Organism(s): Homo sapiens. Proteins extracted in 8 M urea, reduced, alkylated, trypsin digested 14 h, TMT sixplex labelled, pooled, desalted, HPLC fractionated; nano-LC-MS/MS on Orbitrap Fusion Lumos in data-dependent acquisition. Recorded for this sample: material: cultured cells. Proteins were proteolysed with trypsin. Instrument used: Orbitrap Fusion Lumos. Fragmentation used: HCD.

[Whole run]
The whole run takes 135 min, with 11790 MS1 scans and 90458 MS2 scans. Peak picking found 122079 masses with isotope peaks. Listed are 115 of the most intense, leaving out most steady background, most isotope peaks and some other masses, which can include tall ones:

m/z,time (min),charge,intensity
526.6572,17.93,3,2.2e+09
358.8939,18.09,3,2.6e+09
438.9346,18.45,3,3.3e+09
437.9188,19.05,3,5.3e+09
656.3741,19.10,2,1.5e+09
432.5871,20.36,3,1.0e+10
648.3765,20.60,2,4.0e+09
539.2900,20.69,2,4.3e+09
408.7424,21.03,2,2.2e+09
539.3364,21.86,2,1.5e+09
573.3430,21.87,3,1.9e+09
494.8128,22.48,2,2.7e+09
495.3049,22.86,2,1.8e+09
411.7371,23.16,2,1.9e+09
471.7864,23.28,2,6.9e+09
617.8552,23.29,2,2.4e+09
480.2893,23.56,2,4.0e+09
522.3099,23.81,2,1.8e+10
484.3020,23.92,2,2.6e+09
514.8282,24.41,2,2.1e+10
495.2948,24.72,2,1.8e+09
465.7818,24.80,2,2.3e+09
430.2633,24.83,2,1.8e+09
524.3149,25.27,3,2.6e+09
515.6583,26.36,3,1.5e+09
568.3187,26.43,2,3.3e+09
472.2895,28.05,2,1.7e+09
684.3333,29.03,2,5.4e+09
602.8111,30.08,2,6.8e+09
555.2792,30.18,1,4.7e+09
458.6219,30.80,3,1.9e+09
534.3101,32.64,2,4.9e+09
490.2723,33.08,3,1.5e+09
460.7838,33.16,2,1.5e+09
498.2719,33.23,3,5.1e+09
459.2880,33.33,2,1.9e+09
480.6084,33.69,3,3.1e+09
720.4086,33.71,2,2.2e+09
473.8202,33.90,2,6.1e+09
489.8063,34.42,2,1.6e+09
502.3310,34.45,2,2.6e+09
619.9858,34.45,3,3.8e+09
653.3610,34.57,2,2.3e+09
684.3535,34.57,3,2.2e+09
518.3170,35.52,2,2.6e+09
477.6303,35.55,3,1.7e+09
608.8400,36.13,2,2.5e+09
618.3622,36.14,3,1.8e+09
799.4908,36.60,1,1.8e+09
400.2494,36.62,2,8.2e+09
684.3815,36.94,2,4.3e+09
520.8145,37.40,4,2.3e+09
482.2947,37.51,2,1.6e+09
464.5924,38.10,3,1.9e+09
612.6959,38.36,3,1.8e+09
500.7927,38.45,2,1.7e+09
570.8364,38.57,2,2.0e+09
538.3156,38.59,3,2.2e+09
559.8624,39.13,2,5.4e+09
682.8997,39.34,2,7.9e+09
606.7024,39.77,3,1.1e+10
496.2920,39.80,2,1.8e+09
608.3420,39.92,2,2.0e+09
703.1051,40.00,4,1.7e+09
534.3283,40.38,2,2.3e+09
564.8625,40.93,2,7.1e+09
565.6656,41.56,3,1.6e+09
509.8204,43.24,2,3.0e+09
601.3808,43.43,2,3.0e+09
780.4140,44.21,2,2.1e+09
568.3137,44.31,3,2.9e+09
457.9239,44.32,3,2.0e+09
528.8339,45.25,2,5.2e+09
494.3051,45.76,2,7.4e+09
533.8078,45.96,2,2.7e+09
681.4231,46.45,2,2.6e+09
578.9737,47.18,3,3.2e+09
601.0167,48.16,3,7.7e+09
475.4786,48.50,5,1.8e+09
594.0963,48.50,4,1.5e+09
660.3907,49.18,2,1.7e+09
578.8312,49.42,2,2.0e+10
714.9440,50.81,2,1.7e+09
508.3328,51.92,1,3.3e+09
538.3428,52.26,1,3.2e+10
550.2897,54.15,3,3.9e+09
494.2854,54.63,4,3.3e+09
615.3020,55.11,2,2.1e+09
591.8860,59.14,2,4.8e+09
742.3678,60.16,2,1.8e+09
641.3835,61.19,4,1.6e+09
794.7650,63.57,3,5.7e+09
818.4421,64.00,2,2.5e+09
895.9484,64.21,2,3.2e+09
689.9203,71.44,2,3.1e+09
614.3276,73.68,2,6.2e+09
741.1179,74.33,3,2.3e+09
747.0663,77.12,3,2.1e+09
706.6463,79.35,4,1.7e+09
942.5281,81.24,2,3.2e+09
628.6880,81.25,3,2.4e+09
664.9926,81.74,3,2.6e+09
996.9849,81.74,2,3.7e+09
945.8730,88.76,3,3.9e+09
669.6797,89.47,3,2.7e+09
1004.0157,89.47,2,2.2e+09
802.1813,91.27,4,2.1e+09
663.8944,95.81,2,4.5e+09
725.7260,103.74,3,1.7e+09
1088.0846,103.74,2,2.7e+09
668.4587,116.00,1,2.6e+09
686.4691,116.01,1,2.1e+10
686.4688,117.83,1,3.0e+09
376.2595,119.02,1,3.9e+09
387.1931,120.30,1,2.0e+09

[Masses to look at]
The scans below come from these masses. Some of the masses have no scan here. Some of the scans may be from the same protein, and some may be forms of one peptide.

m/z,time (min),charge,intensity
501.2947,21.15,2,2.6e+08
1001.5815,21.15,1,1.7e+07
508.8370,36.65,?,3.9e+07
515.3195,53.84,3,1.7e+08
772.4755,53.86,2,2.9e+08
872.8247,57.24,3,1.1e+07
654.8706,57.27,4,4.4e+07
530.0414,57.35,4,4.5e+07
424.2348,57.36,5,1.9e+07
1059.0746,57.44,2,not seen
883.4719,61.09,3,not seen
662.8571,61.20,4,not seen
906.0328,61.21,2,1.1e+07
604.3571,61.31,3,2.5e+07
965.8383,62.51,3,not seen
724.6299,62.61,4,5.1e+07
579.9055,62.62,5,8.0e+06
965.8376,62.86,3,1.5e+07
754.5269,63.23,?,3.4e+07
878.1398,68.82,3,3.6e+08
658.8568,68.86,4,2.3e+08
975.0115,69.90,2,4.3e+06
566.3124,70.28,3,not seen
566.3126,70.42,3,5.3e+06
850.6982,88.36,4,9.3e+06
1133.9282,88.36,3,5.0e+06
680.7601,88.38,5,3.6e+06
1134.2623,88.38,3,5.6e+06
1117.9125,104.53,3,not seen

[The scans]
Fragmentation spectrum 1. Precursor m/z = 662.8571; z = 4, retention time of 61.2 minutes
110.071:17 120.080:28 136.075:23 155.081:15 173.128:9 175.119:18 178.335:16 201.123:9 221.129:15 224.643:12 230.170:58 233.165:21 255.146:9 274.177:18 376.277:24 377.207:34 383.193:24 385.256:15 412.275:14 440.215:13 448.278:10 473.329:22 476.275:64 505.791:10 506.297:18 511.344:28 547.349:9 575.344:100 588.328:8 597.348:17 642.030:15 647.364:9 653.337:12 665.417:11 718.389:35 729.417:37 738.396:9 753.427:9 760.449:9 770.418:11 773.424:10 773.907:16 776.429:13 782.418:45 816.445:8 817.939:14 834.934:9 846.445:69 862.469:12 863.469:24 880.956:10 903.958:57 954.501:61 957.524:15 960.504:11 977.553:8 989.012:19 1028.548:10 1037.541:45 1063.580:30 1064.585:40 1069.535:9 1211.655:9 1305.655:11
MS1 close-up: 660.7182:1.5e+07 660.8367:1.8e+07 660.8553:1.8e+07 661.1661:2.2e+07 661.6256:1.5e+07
Assignments:
y1 +R: 175.119
y3 +LP: 385.256
y6 +QQE: 770.418
y8 +PS: 954.501
y9 +D: 1069.535
y12(2+) +IPR: 718.389
y13(2+) +Q: 782.418
y14(2+) +A: 817.939
y15(2+) +G: 846.445
y16(2+) +D: 903.958
y17(2+) +L: 960.504
y18(2+) +G: 989.012
y19(2+) +P: 1037.541
b1 +[TMT6plex]-M[Oxidation]: 377.207
b2 +V: 476.275
b3 +V: 575.344
b5 +PG: 729.417
b7 +LD: 957.524
y2-NH3: 255.146
y11-NH3: 1305.655
y11-NH3(2+): 653.337
y13-NH3(2+): 773.907
b2-CH4SO: 412.275
b3-CH4SO: 511.344
b5-CH4SO: 665.417
a2: 448.278
a3: 547.349
PG internal: 155.081
PGLD internal: 383.193
PGLDG internal: 440.215
intact tag: 230.170
Candidate: [TMT6plex]-M[Oxidation]VVPGLDGAQIPRDPSQQELPR
Posterior probability: 0.99

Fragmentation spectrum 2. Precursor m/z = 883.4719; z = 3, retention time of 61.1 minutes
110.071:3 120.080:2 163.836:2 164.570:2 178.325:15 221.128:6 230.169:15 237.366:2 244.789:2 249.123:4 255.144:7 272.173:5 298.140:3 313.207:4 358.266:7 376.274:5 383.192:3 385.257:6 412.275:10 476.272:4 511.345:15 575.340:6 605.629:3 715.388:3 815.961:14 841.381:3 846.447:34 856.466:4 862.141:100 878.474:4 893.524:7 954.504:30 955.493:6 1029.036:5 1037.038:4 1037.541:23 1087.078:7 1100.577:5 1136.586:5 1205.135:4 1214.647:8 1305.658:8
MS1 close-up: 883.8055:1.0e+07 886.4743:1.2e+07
The same neutral mass as scan 1, in a different charge state and at about the same time. The peaks in common include scan 1's b2, b3, y3, y8, y15(2+) and y19(2+).
Assignments:
y2 +PR: 272.173
y3 +L: 385.257
y8: 954.504
y15(2+): 846.447
y19(2+): 1037.541
y20(2+) +V: 1087.078
b2 +[TMT6plex]-M[Oxidation]V: 476.272
b3 +V: 575.340
y2-NH3: 255.144
y11-NH3: 1305.658
y19-NH3(2+): 1029.036
b2-CH4SO: 412.275
b3-CH4SO: 511.345
precursor-CH4SO(3+): 862.141
PGLD internal: 383.192
intact tag: 230.169
Candidate: [TMT6plex]-M[Oxidation]VVPGLDGAQIPRDPSQQELPR
Posterior probability: 0.90

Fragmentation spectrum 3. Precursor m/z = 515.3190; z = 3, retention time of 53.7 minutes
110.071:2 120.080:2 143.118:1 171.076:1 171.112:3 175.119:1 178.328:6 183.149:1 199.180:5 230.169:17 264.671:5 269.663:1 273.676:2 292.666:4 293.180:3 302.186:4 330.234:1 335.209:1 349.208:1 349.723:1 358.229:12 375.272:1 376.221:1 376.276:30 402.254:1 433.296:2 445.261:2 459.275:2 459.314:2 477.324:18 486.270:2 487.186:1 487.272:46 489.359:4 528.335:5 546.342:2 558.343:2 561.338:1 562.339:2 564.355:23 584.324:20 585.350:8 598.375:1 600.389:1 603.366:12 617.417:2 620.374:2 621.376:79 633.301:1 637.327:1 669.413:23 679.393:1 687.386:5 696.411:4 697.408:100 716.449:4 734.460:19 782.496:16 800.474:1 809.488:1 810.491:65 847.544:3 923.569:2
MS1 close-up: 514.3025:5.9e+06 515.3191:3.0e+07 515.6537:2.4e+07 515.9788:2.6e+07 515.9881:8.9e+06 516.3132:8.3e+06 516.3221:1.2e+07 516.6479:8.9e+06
Assignments:
y1 +K[TMT6plex]: 376.276
y2 +T: 477.324
y3 +S: 564.355
y4 +G: 621.376
y5 +I: 734.460
y6 +L: 847.544
b1 +[TMT6plex]-Q: 358.229
b2 +E: 487.272
b3 +P: 584.324
b4 +L: 697.408
b5 +L: 810.491
b6 +I: 923.569
y2-H2O: 459.314
y3-H2O: 546.342
y3-H2O(2+): 273.676
y4-H2O: 603.366
y4-H2O(2+): 302.186
y5-H2O: 716.449
y9-NH3(2+): 585.350
b4-H2O: 679.393
a1: 330.234
a2: 459.275
a4: 669.413
a5: 782.496
IG-CO internal: 143.118
IG internal: 171.112
intact tag: 230.169
Candidate: [TMT6plex]-QEPLLIGSTK[TMT6plex]
Posterior probability: 0.99

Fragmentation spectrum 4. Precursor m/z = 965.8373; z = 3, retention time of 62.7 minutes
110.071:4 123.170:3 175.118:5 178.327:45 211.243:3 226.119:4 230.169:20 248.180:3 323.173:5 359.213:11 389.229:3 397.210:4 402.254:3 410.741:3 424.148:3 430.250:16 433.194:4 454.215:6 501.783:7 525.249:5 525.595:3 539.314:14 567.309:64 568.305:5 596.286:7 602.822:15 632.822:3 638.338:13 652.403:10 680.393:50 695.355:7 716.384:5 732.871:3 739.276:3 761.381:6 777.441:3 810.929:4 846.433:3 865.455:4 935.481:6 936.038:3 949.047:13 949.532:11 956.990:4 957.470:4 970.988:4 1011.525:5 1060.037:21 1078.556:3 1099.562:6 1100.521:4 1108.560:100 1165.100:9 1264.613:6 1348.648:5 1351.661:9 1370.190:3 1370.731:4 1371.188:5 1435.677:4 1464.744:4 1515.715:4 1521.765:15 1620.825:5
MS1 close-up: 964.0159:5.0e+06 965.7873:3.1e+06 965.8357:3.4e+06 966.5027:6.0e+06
Assignments:
y1 +R: 175.118
y4(2+) +C[Carbamidomethyl]K[TMT6plex]Q: 410.741
y6 +EE: 1078.556
y7 +W: 1264.613
y7(2+): 632.822
y8 +S: 1351.661
y9 +L: 1464.744
y9(2+): 732.871
y10 +G: 1521.765
y10(2+): 761.381
y11 +V: 1620.825
y11(2+): 810.929
y12(2+) +A: 846.433
y17(2+): 1060.037
y18(2+) +P: 1108.560
y19(2+) +L: 1165.100
b1 +[TMT6plex]-E: 359.213
b2 +A: 430.250
b3 +H: 567.309
b4 +L: 680.393
b5 +P: 777.441
b5(2+): 389.229
b8(2+) +PGA: 501.783
b10(2+) +MA: 602.822
b11(2+) +A: 638.338
b13(2+) +VG: 716.384
y18-H2O(2+): 1099.562
a2: 402.254
a3: 539.314
PGA internal: 226.119
PPGA internal: 323.173
PPGAM internal: 454.215
PPGAMA internal: 525.249
H immonium: 110.071
intact tag: 230.169
Candidate: [TMT6plex]-EAHLPPGAMAAVGLSWEEC[Carbamidomethyl]K[TMT6plex]QR
Posterior probability: 0.99

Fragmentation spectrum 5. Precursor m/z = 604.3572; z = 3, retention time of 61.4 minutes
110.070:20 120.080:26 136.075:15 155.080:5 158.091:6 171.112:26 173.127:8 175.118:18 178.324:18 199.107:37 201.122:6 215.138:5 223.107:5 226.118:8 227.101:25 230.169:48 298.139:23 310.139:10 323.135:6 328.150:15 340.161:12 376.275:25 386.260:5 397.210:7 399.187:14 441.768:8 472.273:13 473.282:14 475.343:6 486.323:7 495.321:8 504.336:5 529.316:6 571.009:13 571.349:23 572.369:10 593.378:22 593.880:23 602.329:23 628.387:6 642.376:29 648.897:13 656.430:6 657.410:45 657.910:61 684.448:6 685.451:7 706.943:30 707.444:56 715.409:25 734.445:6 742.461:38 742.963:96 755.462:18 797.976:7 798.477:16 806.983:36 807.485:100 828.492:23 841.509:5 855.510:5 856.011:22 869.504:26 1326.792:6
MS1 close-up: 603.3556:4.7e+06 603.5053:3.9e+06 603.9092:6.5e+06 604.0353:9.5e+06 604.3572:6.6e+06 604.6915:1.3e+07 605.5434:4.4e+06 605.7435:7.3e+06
Assignments:
y1 +R: 175.118
y4 +QGL: 473.282
y5 +E: 602.329
y6 +L: 715.409
y7 +L: 828.492
y8(2+) +K[TMT6plex]: 593.378
y9(2+) +Q: 657.410
y10(2+) +V: 706.943
y11(2+) +A: 742.461
y12(2+) +E: 806.983
y13(2+) +P: 855.510
b2 +TP: 199.107
b3 +E: 328.150
b4 +A: 399.187
y1-NH3: 158.091
y9-NH3(2+): 648.897
y12-H2O(2+): 797.976
b3-H2O: 310.139
a2: 171.112
PEA internal: 298.139
PEAV internal: 397.210
AVQK[TMT6plex] internal: 656.430
intact tag: 230.169
y8(2+) isotope: 593.880
y9(2+) isotope: 657.910
Candidate: TPEAVQK[TMT6plex]LLEQGLR
Posterior probability: 0.99

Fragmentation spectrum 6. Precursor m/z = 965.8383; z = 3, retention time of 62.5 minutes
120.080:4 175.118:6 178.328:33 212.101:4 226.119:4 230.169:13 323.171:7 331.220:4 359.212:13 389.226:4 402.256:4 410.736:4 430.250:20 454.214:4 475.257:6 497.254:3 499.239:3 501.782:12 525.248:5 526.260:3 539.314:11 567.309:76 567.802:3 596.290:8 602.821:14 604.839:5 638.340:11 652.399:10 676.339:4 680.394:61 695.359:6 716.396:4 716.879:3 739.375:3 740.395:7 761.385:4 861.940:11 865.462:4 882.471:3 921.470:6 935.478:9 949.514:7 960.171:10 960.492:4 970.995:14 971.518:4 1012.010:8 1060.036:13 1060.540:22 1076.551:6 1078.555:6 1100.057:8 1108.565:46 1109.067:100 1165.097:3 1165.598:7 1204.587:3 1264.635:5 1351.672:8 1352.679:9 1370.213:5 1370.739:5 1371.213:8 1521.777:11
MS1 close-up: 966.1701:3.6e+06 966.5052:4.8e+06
The same precursor as scan 4 and at about the same time. Shared peaks include scan 4's y6, y7, y8, y10, y10(2+), y17(2+), y18(2+) and y19(2+).
Assignments:
y1 +R: 175.118
y4(2+) +C[Carbamidomethyl]K[TMT6plex]Q: 410.736
y5 +E: 949.514
y5(2+): 475.257
y6 +E: 1078.555
y7 +W: 1264.635
y8 +S: 1351.672
y8(2+): 676.339
y10 +GL: 1521.777
y10(2+): 761.385
y17(2+): 1060.036
y18(2+) +P: 1108.565
y19(2+) +L: 1165.097
b1 +[TMT6plex]-E: 359.212
b2 +A: 430.250
b3 +H: 567.309
b4 +L: 680.394
b5(2+) +P: 389.226
b8(2+) +PGA: 501.782
b10(2+) +MA: 602.821
b11(2+) +A: 638.340
b13(2+) +VG: 716.396
y6-H2O: 1060.540
y18-NH3(2+): 1100.057
b21-NH3(2+): 1352.679
a1: 331.220
a2: 402.256
a3: 539.314
a4: 652.399
precursor-NH3(3+): 960.171
PGA internal: 226.119
PPGA internal: 323.171
PPGAM internal: 454.214
PPGAMA internal: 525.248
intact tag: 230.169
y18(2+) isotope: 1109.067
y19(2+) isotope: 1165.598
Candidate: [TMT6plex]-EAHLPPGAMAAVGLSWEEC[Carbamidomethyl]K[TMT6plex]QR
Posterior probability: 0.99

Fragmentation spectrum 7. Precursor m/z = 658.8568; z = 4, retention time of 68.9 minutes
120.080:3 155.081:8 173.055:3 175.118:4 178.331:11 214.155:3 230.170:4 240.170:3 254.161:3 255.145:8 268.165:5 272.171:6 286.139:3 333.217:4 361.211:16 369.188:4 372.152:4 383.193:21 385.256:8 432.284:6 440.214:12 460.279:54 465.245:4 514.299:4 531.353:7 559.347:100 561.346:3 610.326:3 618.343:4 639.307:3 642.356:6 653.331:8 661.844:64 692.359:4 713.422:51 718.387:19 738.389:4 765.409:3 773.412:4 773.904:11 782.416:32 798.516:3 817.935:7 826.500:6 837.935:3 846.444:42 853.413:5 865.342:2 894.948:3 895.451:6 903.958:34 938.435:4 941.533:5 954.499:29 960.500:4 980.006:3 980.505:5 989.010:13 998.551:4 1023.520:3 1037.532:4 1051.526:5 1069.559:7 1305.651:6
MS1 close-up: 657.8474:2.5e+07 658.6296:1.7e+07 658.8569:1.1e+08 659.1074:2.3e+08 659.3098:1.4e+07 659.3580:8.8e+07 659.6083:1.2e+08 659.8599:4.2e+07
Against scan 2, this peptide measures about 16.00 Da lighter. Recurring here: that scan's y2, y3, y8, y15(2+) and y19(2+). Shifted by that mass: that scan's b2 to 460.279, b3 to 559.347.
Assignments:
y1 +R: 175.118
y2 +P: 272.171
y3 +L: 385.256
y4 +E: 514.299
y5 +Q: 642.356
y8 +PSQ: 954.499
y11(2+) +PRD: 661.844
y12(2+) +I: 718.387
y13(2+) +Q: 782.416
y14(2+) +A: 817.935
y15(2+) +G: 846.444
y16(2+) +D: 903.958
y17(2+) +L: 960.500
y18(2+) +G: 989.010
y19(2+) +P: 1037.532
b1 +[TMT6plex]-M: 361.211
b2 +V: 460.279
b3 +V: 559.347
b5 +PG: 713.422
b6 +L: 826.500
b7 +D: 941.533
b8 +G: 998.551
y2-H2O: 254.161
y2-NH3: 255.145
y9-H2O: 1051.526
y11-NH3: 1305.651
y11-NH3(2+): 653.331
y13-H2O(2+): 773.412
y13-NH3(2+): 773.904
y15-NH3(2+): 837.935
y16-H2O(2+): 894.948
y16-NH3(2+): 895.451
y18-H2O(2+): 980.006
y18-NH3(2+): 980.505
a1: 333.217
a2: 432.284
a3: 531.353
a6: 798.516
PG internal: 155.081
DG internal: 173.055
PGL internal: 268.165
GLD internal: 286.139
PRD internal: 369.188
DGAQ internal: 372.152
PGLD internal: 383.193
PGLDG internal: 440.214
intact tag: 230.170
Candidate: [TMT6plex]-MVVPGLDGAQIPRDPSQQELPR
Posterior probability: 0.99

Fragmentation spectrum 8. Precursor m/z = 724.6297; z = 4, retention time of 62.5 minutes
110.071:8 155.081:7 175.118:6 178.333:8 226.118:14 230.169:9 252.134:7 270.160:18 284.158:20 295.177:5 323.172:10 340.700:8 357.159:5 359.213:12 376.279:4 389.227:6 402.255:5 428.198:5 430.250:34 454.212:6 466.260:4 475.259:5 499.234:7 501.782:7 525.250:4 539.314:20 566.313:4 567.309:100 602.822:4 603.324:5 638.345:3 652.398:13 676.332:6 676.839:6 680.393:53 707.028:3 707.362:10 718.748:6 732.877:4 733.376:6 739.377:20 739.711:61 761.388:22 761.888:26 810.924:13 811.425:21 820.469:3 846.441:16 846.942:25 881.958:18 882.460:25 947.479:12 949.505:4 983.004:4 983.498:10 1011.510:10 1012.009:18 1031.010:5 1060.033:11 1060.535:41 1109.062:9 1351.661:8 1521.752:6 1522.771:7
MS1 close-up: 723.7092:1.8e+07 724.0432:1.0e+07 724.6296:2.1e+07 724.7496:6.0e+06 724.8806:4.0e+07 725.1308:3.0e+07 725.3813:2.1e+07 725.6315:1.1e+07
The same neutral mass as scan 4, in a different charge state and at about the same time. Shared peaks include that scan's b11(2+), y1, y8, y9(2+), y10(2+), y11(2+), y12(2+) and y17(2+).
Assignments:
y1 +R: 175.118
y4 +C[Carbamidomethyl]K[TMT6plex]Q: 820.469
y5 +E: 949.505
y5(2+): 475.259
y8 +SWE: 1351.661
y8(2+): 676.332
y9(2+) +L: 732.877
y10(2+) +G: 761.388
y11(2+) +V: 810.924
y12(2+) +A: 846.441
y13(2+) +A: 881.958
y14(2+) +M: 947.479
y15(2+) +A: 983.004
y16(2+) +G: 1011.510
y17(2+) +P: 1060.033
y17(3+): 707.028
y18(3+) +P: 739.377
b1 +[TMT6plex]-E: 359.213
b2 +A: 430.250
b3 +H: 567.309
b3(2+): 284.158
b4 +L: 680.393
b4(2+): 340.700
b5(2+) +P: 389.227
b7(2+) +PG: 466.260
b8(2+) +A: 501.782
b10(2+) +MA: 602.822
b11(2+) +A: 638.345
y6-H2O: 1060.535
a2: 402.255
a3: 539.314
a4: 652.398
PG internal: 155.081
PGA internal: 226.118
PPG internal: 252.134
PPGA internal: 323.172
PGAM internal: 357.159
PGAMA internal: 428.198
PPGAM internal: 454.212
PGAMAA internal: 499.234
PPGAMA internal: 525.250
H immonium: 110.071
intact tag: 230.169
b10(2+) isotope: 603.324
y8(2+) isotope: 676.839
y9(2+) isotope: 733.376
y10(2+) isotope: 761.888
y11(2+) isotope: 811.425
y12(2+) isotope: 846.942
y13(2+) isotope: 882.460
y16(2+) isotope: 1012.009
Candidate: [TMT6plex]-EAHLPPGAMAAVGLSWEEC[Carbamidomethyl]K[TMT6plex]QR
Posterior probability: 0.99

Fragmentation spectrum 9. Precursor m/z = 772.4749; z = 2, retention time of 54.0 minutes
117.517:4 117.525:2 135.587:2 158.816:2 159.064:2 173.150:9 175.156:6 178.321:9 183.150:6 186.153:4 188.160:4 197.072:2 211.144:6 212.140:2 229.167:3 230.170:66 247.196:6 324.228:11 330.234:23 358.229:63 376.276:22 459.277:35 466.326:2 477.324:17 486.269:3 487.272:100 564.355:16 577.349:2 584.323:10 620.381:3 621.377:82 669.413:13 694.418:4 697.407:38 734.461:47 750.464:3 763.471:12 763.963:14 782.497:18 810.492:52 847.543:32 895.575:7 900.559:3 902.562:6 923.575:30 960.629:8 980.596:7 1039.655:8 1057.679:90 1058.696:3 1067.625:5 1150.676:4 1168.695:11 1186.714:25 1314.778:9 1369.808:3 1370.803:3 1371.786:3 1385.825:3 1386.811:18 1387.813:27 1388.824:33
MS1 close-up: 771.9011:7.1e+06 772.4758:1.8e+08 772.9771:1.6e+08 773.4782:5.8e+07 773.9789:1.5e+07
Same neutral mass as scan 3, at another charge and at about the same time. Recurring here: scan 3's b5, b6, y1, y2, y3, y4, y5 and y6.
Assignments:
y1 +K[TMT6plex]: 376.276
y2 +T: 477.324
y3 +S: 564.355
y4 +G: 621.377
y5 +I: 734.461
y6 +L: 847.543
y7 +L: 960.629
y8 +P: 1057.679
y9 +E: 1186.714
b1 +[TMT6plex]-Q: 358.229
b2 +E: 487.272
b3 +P: 584.323
b4 +L: 697.407
b5 +L: 810.492
b6 +I: 923.575
b7 +G: 980.596
b8 +S: 1067.625
b9-H2O: 1150.676
a1: 330.234
a2: 459.277
a4: 669.413
a5: 782.497
a6: 895.575
precursor-H2O(2+): 763.471
precursor-NH3(2+): 763.963
PL-CO internal: 183.150
PL internal: 211.144
PLL internal: 324.228
intact tag: 230.170
Candidate: [TMT6plex]-QEPLLIGSTK[TMT6plex]
Posterior probability: 0.99

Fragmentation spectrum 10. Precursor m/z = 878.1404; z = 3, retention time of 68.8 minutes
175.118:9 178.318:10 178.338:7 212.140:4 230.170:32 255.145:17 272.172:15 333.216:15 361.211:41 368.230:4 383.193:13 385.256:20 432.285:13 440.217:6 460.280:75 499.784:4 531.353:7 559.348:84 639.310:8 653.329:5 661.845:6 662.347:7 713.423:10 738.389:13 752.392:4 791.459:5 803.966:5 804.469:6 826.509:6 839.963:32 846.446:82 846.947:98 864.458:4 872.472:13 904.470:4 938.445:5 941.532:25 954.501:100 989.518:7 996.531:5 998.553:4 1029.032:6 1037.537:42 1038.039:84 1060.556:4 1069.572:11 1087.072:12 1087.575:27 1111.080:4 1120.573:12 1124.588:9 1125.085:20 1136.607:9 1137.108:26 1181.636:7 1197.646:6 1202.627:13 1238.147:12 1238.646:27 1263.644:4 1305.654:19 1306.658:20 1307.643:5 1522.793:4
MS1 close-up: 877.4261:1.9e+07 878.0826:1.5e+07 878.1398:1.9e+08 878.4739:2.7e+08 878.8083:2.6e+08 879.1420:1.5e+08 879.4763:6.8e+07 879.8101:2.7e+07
The same neutral mass as scan 7, at another charge and at about the same time. The peaks in common include scan 7's b8, y1, y2, y3, y8, y11(2+), y15(2+) and y19(2+).
Assignments:
y1 +R: 175.118
y2 +P: 272.172
y3 +L: 385.256
y8: 954.501
y11(2+) +PRD: 661.845
y15(2+): 846.446
y19(2+): 1037.537
y20(2+) +V: 1087.072
y21(2+) +V: 1136.607
b1 +[TMT6plex]-M: 361.211
b2 +V: 460.280
b3 +V: 559.348
b5 +PG: 713.423
b6 +L: 826.509
b7 +D: 941.532
b8 +G: 998.553
b10 +AQ: 1197.646
b14(2+): 839.963
b19(2+): 1124.588
y2-NH3: 255.145
y3-NH3: 368.230
y11-NH3: 1305.654
y11-NH3(2+): 653.329
y19-NH3(2+): 1029.032
a1: 333.216
a2: 432.285
a3: 531.353
precursor-NH3(3+): 872.472
PGLD internal: 383.193
PGLDG internal: 440.217
intact tag: 230.170
y11(2+) isotope: 662.347
y15(2+) isotope: 846.947
y19(2+) isotope: 1038.039
y20(2+) isotope: 1087.575
b19(2+) isotope: 1125.085
y11-NH3 isotope: 1306.658
Candidate: [TMT6plex]-MVVPGLDGAQIPRDPSQQELPR
Posterior probability: 0.99

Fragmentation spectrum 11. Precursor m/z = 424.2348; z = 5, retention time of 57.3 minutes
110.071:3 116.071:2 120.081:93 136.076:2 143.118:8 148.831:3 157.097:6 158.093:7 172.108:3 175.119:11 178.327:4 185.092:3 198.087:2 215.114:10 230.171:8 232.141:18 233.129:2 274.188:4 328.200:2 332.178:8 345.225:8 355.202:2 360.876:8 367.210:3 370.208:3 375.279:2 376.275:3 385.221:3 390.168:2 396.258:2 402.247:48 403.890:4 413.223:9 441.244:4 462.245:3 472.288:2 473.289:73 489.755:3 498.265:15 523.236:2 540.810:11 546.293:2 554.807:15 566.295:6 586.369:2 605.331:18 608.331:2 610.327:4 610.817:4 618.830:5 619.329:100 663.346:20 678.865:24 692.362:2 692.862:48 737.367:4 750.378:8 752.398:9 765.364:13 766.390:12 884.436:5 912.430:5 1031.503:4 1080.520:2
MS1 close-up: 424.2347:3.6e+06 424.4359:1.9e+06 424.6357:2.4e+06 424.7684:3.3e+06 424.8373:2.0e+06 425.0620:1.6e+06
Assignments:
y1 +R: 175.119
y2 +G: 232.141
y3 +I: 345.225
y4 +G: 402.247
y6 +LA: 586.369
b2 +[TMT6plex]-KD: 473.289
b5(2+) +HRD: 441.244
b6(2+) +N: 498.265
b7(2+) +L: 554.807
b7(3+): 370.208
b8(2+) +E: 619.329
b8(3+): 413.223
b9(2+) +F: 692.862
b9(3+): 462.245
b10(2+) +F: 766.390
y1-NH3: 158.093
y2-NH3: 215.114
y3-NH3: 328.200
y4-NH3: 385.221
b6-NH3(2+): 489.755
b7-NH3(2+): 546.293
b8-H2O(2+): 610.327
b8-NH3(2+): 610.817
HRDN internal: 523.236
H immonium: 110.071
F immonium: 120.081
intact tag: 230.171
Candidate: [TMT6plex]-KDHRDNLEFFLAGIGR
Posterior probability: 0.90
Competing matches: K[TMT6plex]DHRDNLEFFLAGIGR (0.10)
Too few site-determining ions to place the modification firmly.

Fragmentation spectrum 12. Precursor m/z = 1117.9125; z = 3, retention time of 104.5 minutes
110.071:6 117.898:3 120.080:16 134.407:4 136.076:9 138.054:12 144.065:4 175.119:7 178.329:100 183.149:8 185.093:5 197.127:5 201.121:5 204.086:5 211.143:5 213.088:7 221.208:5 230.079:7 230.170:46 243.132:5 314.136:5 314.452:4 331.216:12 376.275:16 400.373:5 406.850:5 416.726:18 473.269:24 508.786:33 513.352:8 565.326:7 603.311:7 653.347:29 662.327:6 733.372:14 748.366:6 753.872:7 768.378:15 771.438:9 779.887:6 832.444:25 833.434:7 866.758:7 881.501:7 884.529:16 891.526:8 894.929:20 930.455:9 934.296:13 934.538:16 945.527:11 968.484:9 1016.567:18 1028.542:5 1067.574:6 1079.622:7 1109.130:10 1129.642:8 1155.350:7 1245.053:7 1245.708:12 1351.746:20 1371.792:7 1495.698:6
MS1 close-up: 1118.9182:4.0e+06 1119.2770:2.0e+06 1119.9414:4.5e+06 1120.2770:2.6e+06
Assignments:
y1 +R: 175.119
y6: 653.347
y7 +N[Deamidated]: 768.378
y9 +SL: 968.484
y10 +V: 1067.574
b4: 662.327
b5 +A: 733.372
b6 +V: 832.444
b7 +I: 945.527
b8 +A: 1016.567
b9 +L: 1129.642
b11 +LE: 1371.792
TPD internal: 314.136
H immonium: 110.071
intact tag: 230.170
Candidate: [TMT6plex]-M[Oxidation]GVEAVIALLEATPDTPAC[Carbamidomethyl]VVSLN[Deamidated]GNHAVR selected as M+1
Posterior probability: 0.90

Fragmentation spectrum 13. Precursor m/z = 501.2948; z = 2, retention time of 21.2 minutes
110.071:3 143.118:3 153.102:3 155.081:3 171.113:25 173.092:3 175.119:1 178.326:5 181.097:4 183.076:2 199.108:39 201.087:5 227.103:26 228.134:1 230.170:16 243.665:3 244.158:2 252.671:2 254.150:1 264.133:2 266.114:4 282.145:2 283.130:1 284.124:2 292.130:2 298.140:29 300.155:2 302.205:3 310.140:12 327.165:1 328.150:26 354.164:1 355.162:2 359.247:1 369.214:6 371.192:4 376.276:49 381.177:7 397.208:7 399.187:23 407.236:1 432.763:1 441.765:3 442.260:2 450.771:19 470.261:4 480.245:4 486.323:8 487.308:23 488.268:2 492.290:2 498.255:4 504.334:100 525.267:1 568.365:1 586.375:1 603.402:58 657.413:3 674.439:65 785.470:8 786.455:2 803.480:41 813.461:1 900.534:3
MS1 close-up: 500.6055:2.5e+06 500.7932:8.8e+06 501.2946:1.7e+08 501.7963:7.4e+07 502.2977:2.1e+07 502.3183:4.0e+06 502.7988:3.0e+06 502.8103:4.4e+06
Relative to scan 5, the neutral mass is about 809.47 Da lighter. Recurring here: that scan's b2, b3 and b4. Moved by the same mass, divided by the ion's charge: that scan's y13(2+) to 450.771 (y6(2+) here).
Assignments:
y1 +K[TMT6plex]: 376.276
y2 +Q: 504.334
y3 +V: 603.402
y4 +A: 674.439
y5 +E: 803.480
y6 +P: 900.534
y6(2+): 450.771
b2 +TP: 199.108
b3 +E: 328.150
b4 +A: 399.187
b5 +V: 498.255
y1-NH3: 359.247
y2-H2O: 486.323
y2-NH3: 487.308
y3-NH3: 586.375
y4-NH3: 657.413
y5-H2O: 785.470
y5-NH3: 786.455
y6-H2O(2+): 441.765
y6-NH3(2+): 442.260
b2-H2O: 181.097
b3-H2O: 310.140
b4-H2O: 381.177
b5-H2O: 480.245
a2: 171.113
a3: 300.155
a4: 371.192
a5: 470.261
precursor-H2O(2+): 492.290
EA-CO internal: 173.092
EA-H2O internal: 183.076
EA internal: 201.087
PE internal: 227.103
VQ internal: 228.134
PEA internal: 298.140
PEAV internal: 397.208
PEAVQ internal: 525.267
intact tag: 230.170
Candidate: TPEAVQK[TMT6plex]
Posterior probability: 0.99

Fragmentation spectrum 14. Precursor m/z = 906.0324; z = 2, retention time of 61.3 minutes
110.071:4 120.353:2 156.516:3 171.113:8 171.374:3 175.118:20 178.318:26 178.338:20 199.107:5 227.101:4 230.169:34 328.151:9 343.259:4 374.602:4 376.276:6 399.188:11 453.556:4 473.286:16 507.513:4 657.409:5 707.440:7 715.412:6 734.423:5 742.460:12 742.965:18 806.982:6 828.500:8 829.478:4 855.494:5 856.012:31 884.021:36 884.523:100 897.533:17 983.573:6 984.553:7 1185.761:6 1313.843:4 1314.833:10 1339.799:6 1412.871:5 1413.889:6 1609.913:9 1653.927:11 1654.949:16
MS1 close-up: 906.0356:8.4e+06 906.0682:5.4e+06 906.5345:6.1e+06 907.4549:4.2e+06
The same neutral mass as scan 5, in a different charge state and at about the same time. The peaks in common include that scan's y1, y4, y6, y7, y9(2+), y11(2+), y12(2+) and y13(2+).
Assignments:
y1 +R: 175.118
y4 +QGL: 473.286
y6 +LE: 715.412
y7 +L: 828.500
y8 +K[TMT6plex]: 1185.761
y9(2+) +Q: 657.409
y10 +V: 1412.871
y11(2+) +A: 742.460
y12(2+) +E: 806.982
y13(2+) +P: 855.494
b2 +TP: 199.107
b3 +E: 328.151
b4 +A: 399.188
b7 +VQK[TMT6plex]: 983.573
a2: 171.113
precursor-NH3(2+): 897.533
intact tag: 230.169
y11(2+) isotope: 742.965
Candidate: TPEAVQK[TMT6plex]LLEQGLR
Posterior probability: 0.99

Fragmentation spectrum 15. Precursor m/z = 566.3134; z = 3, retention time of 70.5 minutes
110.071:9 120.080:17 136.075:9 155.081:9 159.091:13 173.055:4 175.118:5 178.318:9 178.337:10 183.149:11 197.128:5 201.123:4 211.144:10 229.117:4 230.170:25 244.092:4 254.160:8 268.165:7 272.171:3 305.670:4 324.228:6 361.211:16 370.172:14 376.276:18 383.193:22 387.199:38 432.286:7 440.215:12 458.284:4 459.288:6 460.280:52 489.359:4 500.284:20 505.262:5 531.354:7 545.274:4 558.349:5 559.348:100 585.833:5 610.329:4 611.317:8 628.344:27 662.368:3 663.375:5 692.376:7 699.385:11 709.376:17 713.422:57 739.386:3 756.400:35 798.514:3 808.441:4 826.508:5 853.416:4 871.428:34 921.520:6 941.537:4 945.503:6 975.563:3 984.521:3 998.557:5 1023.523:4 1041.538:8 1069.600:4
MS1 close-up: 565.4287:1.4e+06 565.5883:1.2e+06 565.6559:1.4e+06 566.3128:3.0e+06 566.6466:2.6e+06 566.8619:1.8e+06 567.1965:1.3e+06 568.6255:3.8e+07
Against scan 7, this peptide measures about 935.48 Da lighter. Recurring here: that scan's b1, b2, b3, b5, b6, b7 and b8.
Assignments:
y3 +PRD: 387.199
y4 +I: 500.284
y5 +Q: 628.344
y6 +A: 699.385
y7 +G: 756.400
y8 +D: 871.428
y9 +L: 984.521
y10 +G: 1041.538
b1 +[TMT6plex]-M: 361.211
b2 +V: 460.280
b3 +V: 559.348
b5 +PG: 713.422
b6 +L: 826.508
b7 +D: 941.537
b8 +G: 998.557
b9 +A: 1069.600
y3-NH3: 370.172
y5-H2O: 610.329
y5-NH3: 611.317
y5-H2O(2+): 305.670
y8-H2O: 853.416
y10-H2O: 1023.523
a2: 432.286
a3: 531.354
a6: 798.514
PG internal: 155.081
DG internal: 173.055
IP-CO internal: 183.149
VP internal: 197.128
LD-CO internal: 201.123
IP internal: 211.144
LD internal: 229.117
DGA internal: 244.092
PR internal: 254.160
PGL internal: 268.165
PGLD internal: 383.193
PGLDG internal: 440.215
intact tag: 230.170
Candidate: [TMT6plex]-MVVPGLDGAQIPRD
Posterior probability: 0.99

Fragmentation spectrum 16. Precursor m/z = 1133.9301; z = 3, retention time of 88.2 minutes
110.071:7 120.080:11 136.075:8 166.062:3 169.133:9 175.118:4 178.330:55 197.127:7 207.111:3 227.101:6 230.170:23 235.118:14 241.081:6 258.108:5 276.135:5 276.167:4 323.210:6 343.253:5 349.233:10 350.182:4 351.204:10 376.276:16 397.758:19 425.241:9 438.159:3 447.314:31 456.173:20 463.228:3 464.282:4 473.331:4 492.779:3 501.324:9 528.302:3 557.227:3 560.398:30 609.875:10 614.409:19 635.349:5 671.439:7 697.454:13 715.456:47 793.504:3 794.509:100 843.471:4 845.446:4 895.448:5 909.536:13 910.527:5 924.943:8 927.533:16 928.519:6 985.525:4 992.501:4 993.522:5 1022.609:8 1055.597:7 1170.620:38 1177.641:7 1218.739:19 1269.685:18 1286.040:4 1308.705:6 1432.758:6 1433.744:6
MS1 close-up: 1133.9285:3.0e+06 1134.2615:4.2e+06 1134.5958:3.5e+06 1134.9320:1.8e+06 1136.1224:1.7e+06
Assignments:
y1 +K[TMT6plex]: 376.276
y2 +A: 447.314
y3 +L: 560.398
y4 +H: 697.454
y4(2+): 349.233
y5 +P: 794.509
y5(2+): 397.758
y6 +D: 909.536
y9 +PVL: 1218.739
y9(2+): 609.875
b1 +[TMT6plex]-L: 343.253
b3 +GT: 501.324
b4 +I: 614.409
b5 +T: 715.456
b7 +PD: 927.533
b9 +GA: 1055.597
b10 +D: 1170.620
b11 +V: 1269.685
b12 +Y: 1432.758
a3: 473.331
PV-CO internal: 169.133
PV internal: 197.127
EP internal: 227.101
PH internal: 235.118
QE internal: 258.108
FQ internal: 276.135
PVLD internal: 425.241
PDGAD internal: 456.173
LDPH internal: 463.228
H immonium: 110.071
F immonium: 120.080
Y immonium: 136.075
intact tag: 230.170
Candidate: [TMT6plex]-LGTITPDGADVYSFQEEEPVLDPHLAK[TMT6plex]
Posterior probability: 0.99

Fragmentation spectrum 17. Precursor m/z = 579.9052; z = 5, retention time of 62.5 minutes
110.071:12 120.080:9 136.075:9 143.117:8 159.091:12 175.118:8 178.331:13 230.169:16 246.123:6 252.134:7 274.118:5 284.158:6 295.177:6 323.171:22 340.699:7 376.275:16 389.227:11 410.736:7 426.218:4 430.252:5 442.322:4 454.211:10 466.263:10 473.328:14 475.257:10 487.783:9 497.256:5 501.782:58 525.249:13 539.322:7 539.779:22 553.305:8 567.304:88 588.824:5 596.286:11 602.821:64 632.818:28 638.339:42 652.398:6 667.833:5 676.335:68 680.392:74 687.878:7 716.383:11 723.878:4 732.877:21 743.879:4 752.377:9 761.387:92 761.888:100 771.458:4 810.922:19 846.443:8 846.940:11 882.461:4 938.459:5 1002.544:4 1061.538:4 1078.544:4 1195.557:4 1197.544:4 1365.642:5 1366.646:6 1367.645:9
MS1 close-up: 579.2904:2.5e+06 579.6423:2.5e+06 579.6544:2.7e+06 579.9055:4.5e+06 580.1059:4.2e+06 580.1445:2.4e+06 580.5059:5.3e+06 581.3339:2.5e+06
The same neutral mass as scan 8, in a different charge state and at about the same time. Shared peaks include that scan's b11(2+), y1, y5(2+), y8(2+), y9(2+), y10(2+), y11(2+) and y12(2+).
Assignments:
y1 +R: 175.118
y4(2+) +C[Carbamidomethyl]K[TMT6plex]Q: 410.736
y5(2+) +E: 475.257
y6 +E: 1078.544
y6(2+): 539.779
y7(2+) +W: 632.818
y8(2+) +S: 676.335
y9(2+) +L: 732.877
y10(2+) +G: 761.387
y11(2+) +V: 810.922
y12(2+) +A: 846.443
b2 +[TMT6plex]-EA: 430.252
b3 +H: 567.304
b3(2+): 284.158
b4 +L: 680.392
b4(2+): 340.699
b5(2+) +P: 389.227
b7(2+) +PG: 466.263
b8(2+) +A: 501.782
b10(2+) +MA: 602.821
b11(2+) +A: 638.339
b12(2+) +V: 687.878
b13(2+) +G: 716.383
y9-H2O(2+): 723.878
y10-H2O(2+): 752.377
a4: 652.398
SW-CO internal: 246.123
PPG internal: 252.134
SW internal: 274.118
PPGA internal: 323.171
PPGAM internal: 454.211
PPGAMA internal: 525.249
H immonium: 110.071
W immonium: 159.091
intact tag: 230.169
y10(2+) isotope: 761.888
y12(2+) isotope: 846.940
Candidate: [TMT6plex]-EAHLPPGAMAAVGLSWEEC[Carbamidomethyl]K[TMT6plex]QR
Posterior probability: 0.99

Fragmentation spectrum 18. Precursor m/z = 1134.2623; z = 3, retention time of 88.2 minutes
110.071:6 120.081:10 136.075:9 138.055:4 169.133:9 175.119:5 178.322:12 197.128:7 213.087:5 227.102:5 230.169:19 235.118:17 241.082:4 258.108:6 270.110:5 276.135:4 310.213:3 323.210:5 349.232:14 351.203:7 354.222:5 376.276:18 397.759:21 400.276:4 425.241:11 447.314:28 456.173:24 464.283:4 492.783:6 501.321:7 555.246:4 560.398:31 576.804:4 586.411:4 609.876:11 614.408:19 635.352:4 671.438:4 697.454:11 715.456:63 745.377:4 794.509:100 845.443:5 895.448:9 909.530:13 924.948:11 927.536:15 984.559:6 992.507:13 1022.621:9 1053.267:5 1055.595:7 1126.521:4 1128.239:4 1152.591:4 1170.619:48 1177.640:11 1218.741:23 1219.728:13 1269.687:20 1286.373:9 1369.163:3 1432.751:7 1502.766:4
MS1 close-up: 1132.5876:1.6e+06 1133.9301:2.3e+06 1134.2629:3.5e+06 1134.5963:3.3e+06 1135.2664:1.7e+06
Assignments:
y1 +K[TMT6plex]: 376.276
y2 +A: 447.314
y3 +L: 560.398
y4 +H: 697.454
y4(2+): 349.232
y5 +P: 794.509
y5(2+): 397.759
y6 +D: 909.530
y7 +L: 1022.621
y9 +PV: 1218.741
y9(2+): 609.876
b2 +[TMT6plex]-LG: 400.276
b3 +T: 501.321
b4 +I: 614.408
b5 +T: 715.456
b7 +PD: 927.536
b8 +G: 984.559
b9 +A: 1055.595
b10 +D: 1170.619
b11 +V: 1269.687
b12 +Y: 1432.751
a4: 586.411
PV-CO internal: 169.133
PV internal: 197.128
PD internal: 213.087
EP internal: 227.102
PH internal: 235.118
QE internal: 258.108
PDG internal: 270.110
FQ internal: 276.135
PVL internal: 310.213
PVLD internal: 425.241
PDGAD internal: 456.173
H immonium: 110.071
F immonium: 120.081
Y immonium: 136.075
intact tag: 230.169
Candidate: [TMT6plex]-LGTITPDGADVYSFQEEEPVLDPHLAK[TMT6plex] selected as M+1
Posterior probability: 0.99

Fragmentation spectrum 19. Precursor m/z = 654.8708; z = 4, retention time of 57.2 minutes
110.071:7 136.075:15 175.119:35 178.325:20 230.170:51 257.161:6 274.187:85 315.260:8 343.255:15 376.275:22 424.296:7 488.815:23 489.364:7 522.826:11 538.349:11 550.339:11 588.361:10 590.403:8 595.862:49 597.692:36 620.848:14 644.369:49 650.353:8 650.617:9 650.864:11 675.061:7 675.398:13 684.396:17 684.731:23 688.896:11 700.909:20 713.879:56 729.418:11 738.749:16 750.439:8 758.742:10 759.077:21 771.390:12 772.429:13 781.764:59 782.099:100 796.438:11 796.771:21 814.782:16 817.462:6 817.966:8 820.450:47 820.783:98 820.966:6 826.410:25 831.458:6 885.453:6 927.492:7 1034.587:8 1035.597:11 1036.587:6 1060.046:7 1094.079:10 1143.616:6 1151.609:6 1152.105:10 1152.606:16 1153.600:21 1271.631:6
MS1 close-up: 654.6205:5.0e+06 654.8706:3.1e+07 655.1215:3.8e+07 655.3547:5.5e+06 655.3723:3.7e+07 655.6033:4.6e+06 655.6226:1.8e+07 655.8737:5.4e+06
Assignments:
y1 +R: 175.119
y2 +V: 274.187
y6: 826.410
y8(2+) +GK[TMT6plex]: 620.848
y10(2+) +GE: 713.879
y11(2+) +D: 771.390
y13(2+) +EV: 885.453
y15(3+) +FK[TMT6plex]: 758.742
b1 +[TMT6plex]-L: 343.255
b3(2+) +FK[TMT6plex]: 424.296
b4(2+) +E: 488.815
b5(2+) +V: 538.349
b6(2+) +D: 595.862
b8(2+) +GE: 688.896
b10(3+) +GK[TMT6plex]: 597.692
b12(3+) +PY: 684.396
b13(3+) +Y: 738.749
b14(3+) +E: 781.764
b15(3+) +V: 814.782
y2-NH3: 257.161
a1: 315.260
precursor-NH3(4+): 650.617
GK[TMT6plex]PY internal: 675.398
Y immonium: 136.075
intact tag: 230.170
precursor-NH3(4+) isotope: 650.864
b12(3+) isotope: 684.731
y15(3+) isotope: 759.077
b14(3+) isotope: 782.099
Candidate: [TMT6plex]-LFK[TMT6plex]EVDGEGK[TMT6plex]PYYEVR
Posterior probability: 0.99

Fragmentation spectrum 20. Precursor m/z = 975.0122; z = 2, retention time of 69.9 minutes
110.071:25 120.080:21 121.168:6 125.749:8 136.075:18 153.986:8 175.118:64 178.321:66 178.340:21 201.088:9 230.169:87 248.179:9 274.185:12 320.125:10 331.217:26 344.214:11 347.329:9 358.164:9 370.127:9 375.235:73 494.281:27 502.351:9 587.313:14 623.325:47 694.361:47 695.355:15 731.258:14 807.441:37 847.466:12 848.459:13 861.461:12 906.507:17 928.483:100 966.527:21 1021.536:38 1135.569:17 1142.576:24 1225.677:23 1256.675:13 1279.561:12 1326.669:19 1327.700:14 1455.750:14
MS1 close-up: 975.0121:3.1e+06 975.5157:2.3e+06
Assignments:
y1 +R: 175.118
y3 +SL: 375.235
y5 +PD: 587.313
y9: 928.483
y11 +VD: 1142.576
y14 +EAI: 1455.750
b1 +[TMT6plex]-T: 331.217
b2 +Y: 494.281
b3 +E: 623.325
b4 +A: 694.361
b5 +I: 807.441
b6 +V: 906.507
b7 +D: 1021.536
b9 +GG: 1135.569
EA internal: 201.088
Y immonium: 136.075
intact tag: 230.169
Candidate: [TMT6plex]-TYEAIVDGGINPDSLR
Posterior probability: 0.99

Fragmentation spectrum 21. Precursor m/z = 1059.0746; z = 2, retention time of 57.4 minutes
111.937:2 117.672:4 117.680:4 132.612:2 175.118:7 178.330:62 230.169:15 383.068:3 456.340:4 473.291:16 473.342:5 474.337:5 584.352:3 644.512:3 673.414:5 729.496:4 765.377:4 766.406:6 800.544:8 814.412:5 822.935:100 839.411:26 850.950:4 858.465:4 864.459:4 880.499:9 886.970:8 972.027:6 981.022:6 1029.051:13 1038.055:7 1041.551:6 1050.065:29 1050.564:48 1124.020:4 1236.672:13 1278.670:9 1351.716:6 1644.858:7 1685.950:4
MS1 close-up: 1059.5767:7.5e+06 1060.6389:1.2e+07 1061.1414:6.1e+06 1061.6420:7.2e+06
Same neutral mass as scan 11, in a different charge state and at about the same time. Shared peaks include that scan's b2, b10(2+) and y1.
Assignments:
y1 +R: 175.118
y8: 880.499
y11 +NLE: 1236.672
y12 +D: 1351.716
b2 +[TMT6plex]-KD: 473.291
b10(2+): 766.406
b11 +L: 1644.858
b11(2+): 822.935
b12(2+) +A: 858.465
b13(2+) +G: 886.970
b15(2+) +IG: 972.027
b5-NH3: 864.459
b11-NH3(2+): 814.412
precursor-H2O(2+): 1050.065
precursor-NH3(2+): 1050.564
intact tag: 230.169
Candidate: [TMT6plex]-KDHRDNLEFFLAGIGR
Posterior probability: 0.85

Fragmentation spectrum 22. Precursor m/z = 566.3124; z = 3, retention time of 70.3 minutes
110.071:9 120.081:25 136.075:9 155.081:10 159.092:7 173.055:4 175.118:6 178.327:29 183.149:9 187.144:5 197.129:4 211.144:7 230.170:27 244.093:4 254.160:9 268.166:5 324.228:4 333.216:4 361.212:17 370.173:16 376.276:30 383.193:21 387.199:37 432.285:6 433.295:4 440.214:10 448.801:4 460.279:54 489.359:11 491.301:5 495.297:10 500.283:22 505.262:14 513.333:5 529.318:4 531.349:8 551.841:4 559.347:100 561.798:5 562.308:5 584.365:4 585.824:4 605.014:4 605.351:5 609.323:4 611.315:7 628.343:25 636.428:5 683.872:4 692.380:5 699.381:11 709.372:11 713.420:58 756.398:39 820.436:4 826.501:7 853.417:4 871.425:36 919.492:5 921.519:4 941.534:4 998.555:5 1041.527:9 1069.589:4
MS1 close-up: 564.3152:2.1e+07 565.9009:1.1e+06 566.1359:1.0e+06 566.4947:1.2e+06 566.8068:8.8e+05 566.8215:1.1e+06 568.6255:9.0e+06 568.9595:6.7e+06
Same precursor as scan 15 and at about the same time. Shared peaks include that scan's b9, y3, y4, y5, y6, y7, y8 and y10.
Assignments:
y3 +PRD: 387.199
y4 +I: 500.283
y5 +Q: 628.343
y6 +A: 699.381
y7 +G: 756.398
y8 +D: 871.425
y10 +GL: 1041.527
b1 +[TMT6plex]-M: 361.212
b2 +V: 460.279
b3 +V: 559.347
b5 +PG: 713.420
b6 +L: 826.501
b7 +D: 941.534
b8 +G: 998.555
b9 +A: 1069.589
y3-NH3: 370.173
y5-NH3: 611.315
y8-H2O: 853.417
a1: 333.216
a2: 432.285
a3: 531.349
PG internal: 155.081
DG internal: 173.055
IP-CO internal: 183.149
VP internal: 197.129
IP internal: 211.144
DGA internal: 244.093
PR internal: 254.160
PGL internal: 268.166
PGLD internal: 383.193
PGLDG internal: 440.214
intact tag: 230.170
Candidate: [TMT6plex]-MVVPGLDGAQIPRD
Posterior probability: 0.99

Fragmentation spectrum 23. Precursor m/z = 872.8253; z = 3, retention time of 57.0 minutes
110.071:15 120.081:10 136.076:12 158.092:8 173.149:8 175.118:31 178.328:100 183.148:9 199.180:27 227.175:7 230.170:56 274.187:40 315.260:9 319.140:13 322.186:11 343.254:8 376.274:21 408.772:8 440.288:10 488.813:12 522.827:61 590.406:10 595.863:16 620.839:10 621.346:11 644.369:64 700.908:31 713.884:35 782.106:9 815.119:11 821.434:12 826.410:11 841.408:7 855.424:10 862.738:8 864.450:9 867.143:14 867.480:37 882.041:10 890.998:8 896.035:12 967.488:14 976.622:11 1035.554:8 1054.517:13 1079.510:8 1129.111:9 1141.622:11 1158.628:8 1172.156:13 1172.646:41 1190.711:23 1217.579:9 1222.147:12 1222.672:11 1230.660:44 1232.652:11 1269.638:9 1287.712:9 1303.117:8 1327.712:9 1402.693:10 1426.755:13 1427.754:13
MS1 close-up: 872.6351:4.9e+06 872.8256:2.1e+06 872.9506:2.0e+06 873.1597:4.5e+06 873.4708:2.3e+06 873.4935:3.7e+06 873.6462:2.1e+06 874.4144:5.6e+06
The same neutral mass as scan 19, at another charge and at about the same time. The peaks in common include that scan's b1, b4(2+), b6(2+), y1, y2, y6, y8(2+) and y10(2+).
Assignments:
y1 +R: 175.118
y2 +V: 274.187
y6: 826.410
y8(2+) +GK[TMT6plex]: 620.839
y10 +GE: 1426.755
y10(2+): 713.884
b1 +[TMT6plex]-L: 343.254
b4 +FK[TMT6plex]E: 976.622
b4(2+): 488.813
b6 +VD: 1190.711
b6(2+): 595.863
b10(2+): 896.035
b14(2+): 1172.156
y1-NH3: 158.092
y8-H2O: 1222.672
y15-NH3(2+): 1129.111
a1: 315.260
precursor-NH3(3+): 867.143
F immonium: 120.081
Y immonium: 136.076
intact tag: 230.170
y8(2+) isotope: 621.346
precursor-NH3(3+) isotope: 867.480
y10 isotope: 1427.754
Candidate: [TMT6plex]-LFK[TMT6plex]EVDGEGK[TMT6plex]PYYEVR
Posterior probability: 0.90

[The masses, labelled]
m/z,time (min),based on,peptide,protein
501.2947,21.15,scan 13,TPEAVQK[TMT6plex],FASN
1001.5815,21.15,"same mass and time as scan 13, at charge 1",TPEAVQK[TMT6plex],FASN
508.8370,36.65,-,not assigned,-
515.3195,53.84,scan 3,[TMT6plex]-QEPLLIGSTK[TMT6plex],FASN
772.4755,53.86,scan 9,[TMT6plex]-QEPLLIGSTK[TMT6plex],FASN
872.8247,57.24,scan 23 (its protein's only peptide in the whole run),[TMT6plex]-LFK[TMT6plex]EVDGEGK[TMT6plex]PYYEVR,DPP3 (rests on one peptide)
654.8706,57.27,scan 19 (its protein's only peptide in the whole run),[TMT6plex]-LFK[TMT6plex]EVDGEGK[TMT6plex]PYYEVR,DPP3 (rests on one peptide)
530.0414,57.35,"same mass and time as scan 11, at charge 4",[TMT6plex]-KDHRDNLEFFLAGIGR (site uncertain),FASN
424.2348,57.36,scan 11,[TMT6plex]-KDHRDNLEFFLAGIGR (site uncertain),FASN
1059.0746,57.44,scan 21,[TMT6plex]-KDHRDNLEFFLAGIGR,FASN
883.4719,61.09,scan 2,[TMT6plex]-M[Oxidation]VVPGLDGAQIPRDPSQQELPR,FASN
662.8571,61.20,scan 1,[TMT6plex]-M[Oxidation]VVPGLDGAQIPRDPSQQELPR,FASN
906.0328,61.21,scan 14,TPEAVQK[TMT6plex]LLEQGLR,FASN
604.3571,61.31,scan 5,TPEAVQK[TMT6plex]LLEQGLR,FASN
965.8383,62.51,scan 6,[TMT6plex]-EAHLPPGAMAAVGLSWEEC[Carbamidomethyl]K[TMT6plex]QR,FASN
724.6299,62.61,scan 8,[TMT6plex]-EAHLPPGAMAAVGLSWEEC[Carbamidomethyl]K[TMT6plex]QR,FASN
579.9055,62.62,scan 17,[TMT6plex]-EAHLPPGAMAAVGLSWEEC[Carbamidomethyl]K[TMT6plex]QR,FASN
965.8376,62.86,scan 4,[TMT6plex]-EAHLPPGAMAAVGLSWEEC[Carbamidomethyl]K[TMT6plex]QR,FASN
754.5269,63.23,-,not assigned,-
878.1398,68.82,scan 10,[TMT6plex]-MVVPGLDGAQIPRDPSQQELPR,FASN
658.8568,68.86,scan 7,[TMT6plex]-MVVPGLDGAQIPRDPSQQELPR,FASN
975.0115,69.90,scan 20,[TMT6plex]-TYEAIVDGGINPDSLR,FASN
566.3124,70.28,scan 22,[TMT6plex]-MVVPGLDGAQIPRD,FASN
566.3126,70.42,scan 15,[TMT6plex]-MVVPGLDGAQIPRD,FASN
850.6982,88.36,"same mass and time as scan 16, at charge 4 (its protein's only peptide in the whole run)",[TMT6plex]-LGTITPDGADVYSFQEEEPVLDPHLAK[TMT6plex],USP13 (rests on one peptide)
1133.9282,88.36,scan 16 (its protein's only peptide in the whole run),[TMT6plex]-LGTITPDGADVYSFQEEEPVLDPHLAK[TMT6plex],USP13 (rests on one peptide)
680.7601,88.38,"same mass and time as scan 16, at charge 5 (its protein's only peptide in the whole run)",[TMT6plex]-LGTITPDGADVYSFQEEEPVLDPHLAK[TMT6plex],USP13 (rests on one peptide)
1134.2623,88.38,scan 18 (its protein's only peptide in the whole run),[TMT6plex]-LGTITPDGADVYSFQEEEPVLDPHLAK[TMT6plex] selected as M+1,USP13 (rests on one peptide)
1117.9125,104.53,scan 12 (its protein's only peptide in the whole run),[TMT6plex]-M[Oxidation]GVEAVIALLEATPDTPAC[Carbamidomethyl]VVSLN[Deamidated]GNHAVR selected as M+1,PFKP (rests on one peptide)

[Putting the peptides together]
- Scans 1, 2, 3, 4, 5, 6, 7, 8, 9, 10, 11, 13, 14, 15, 17, 20, 21 and 22: 8 peptides of Fatty acid synthase (FASN, P49327). These scans cover residues 86-101, 317-326, 430-443, 612-633, 787-802 and 1159-1180 of its 2511 residues.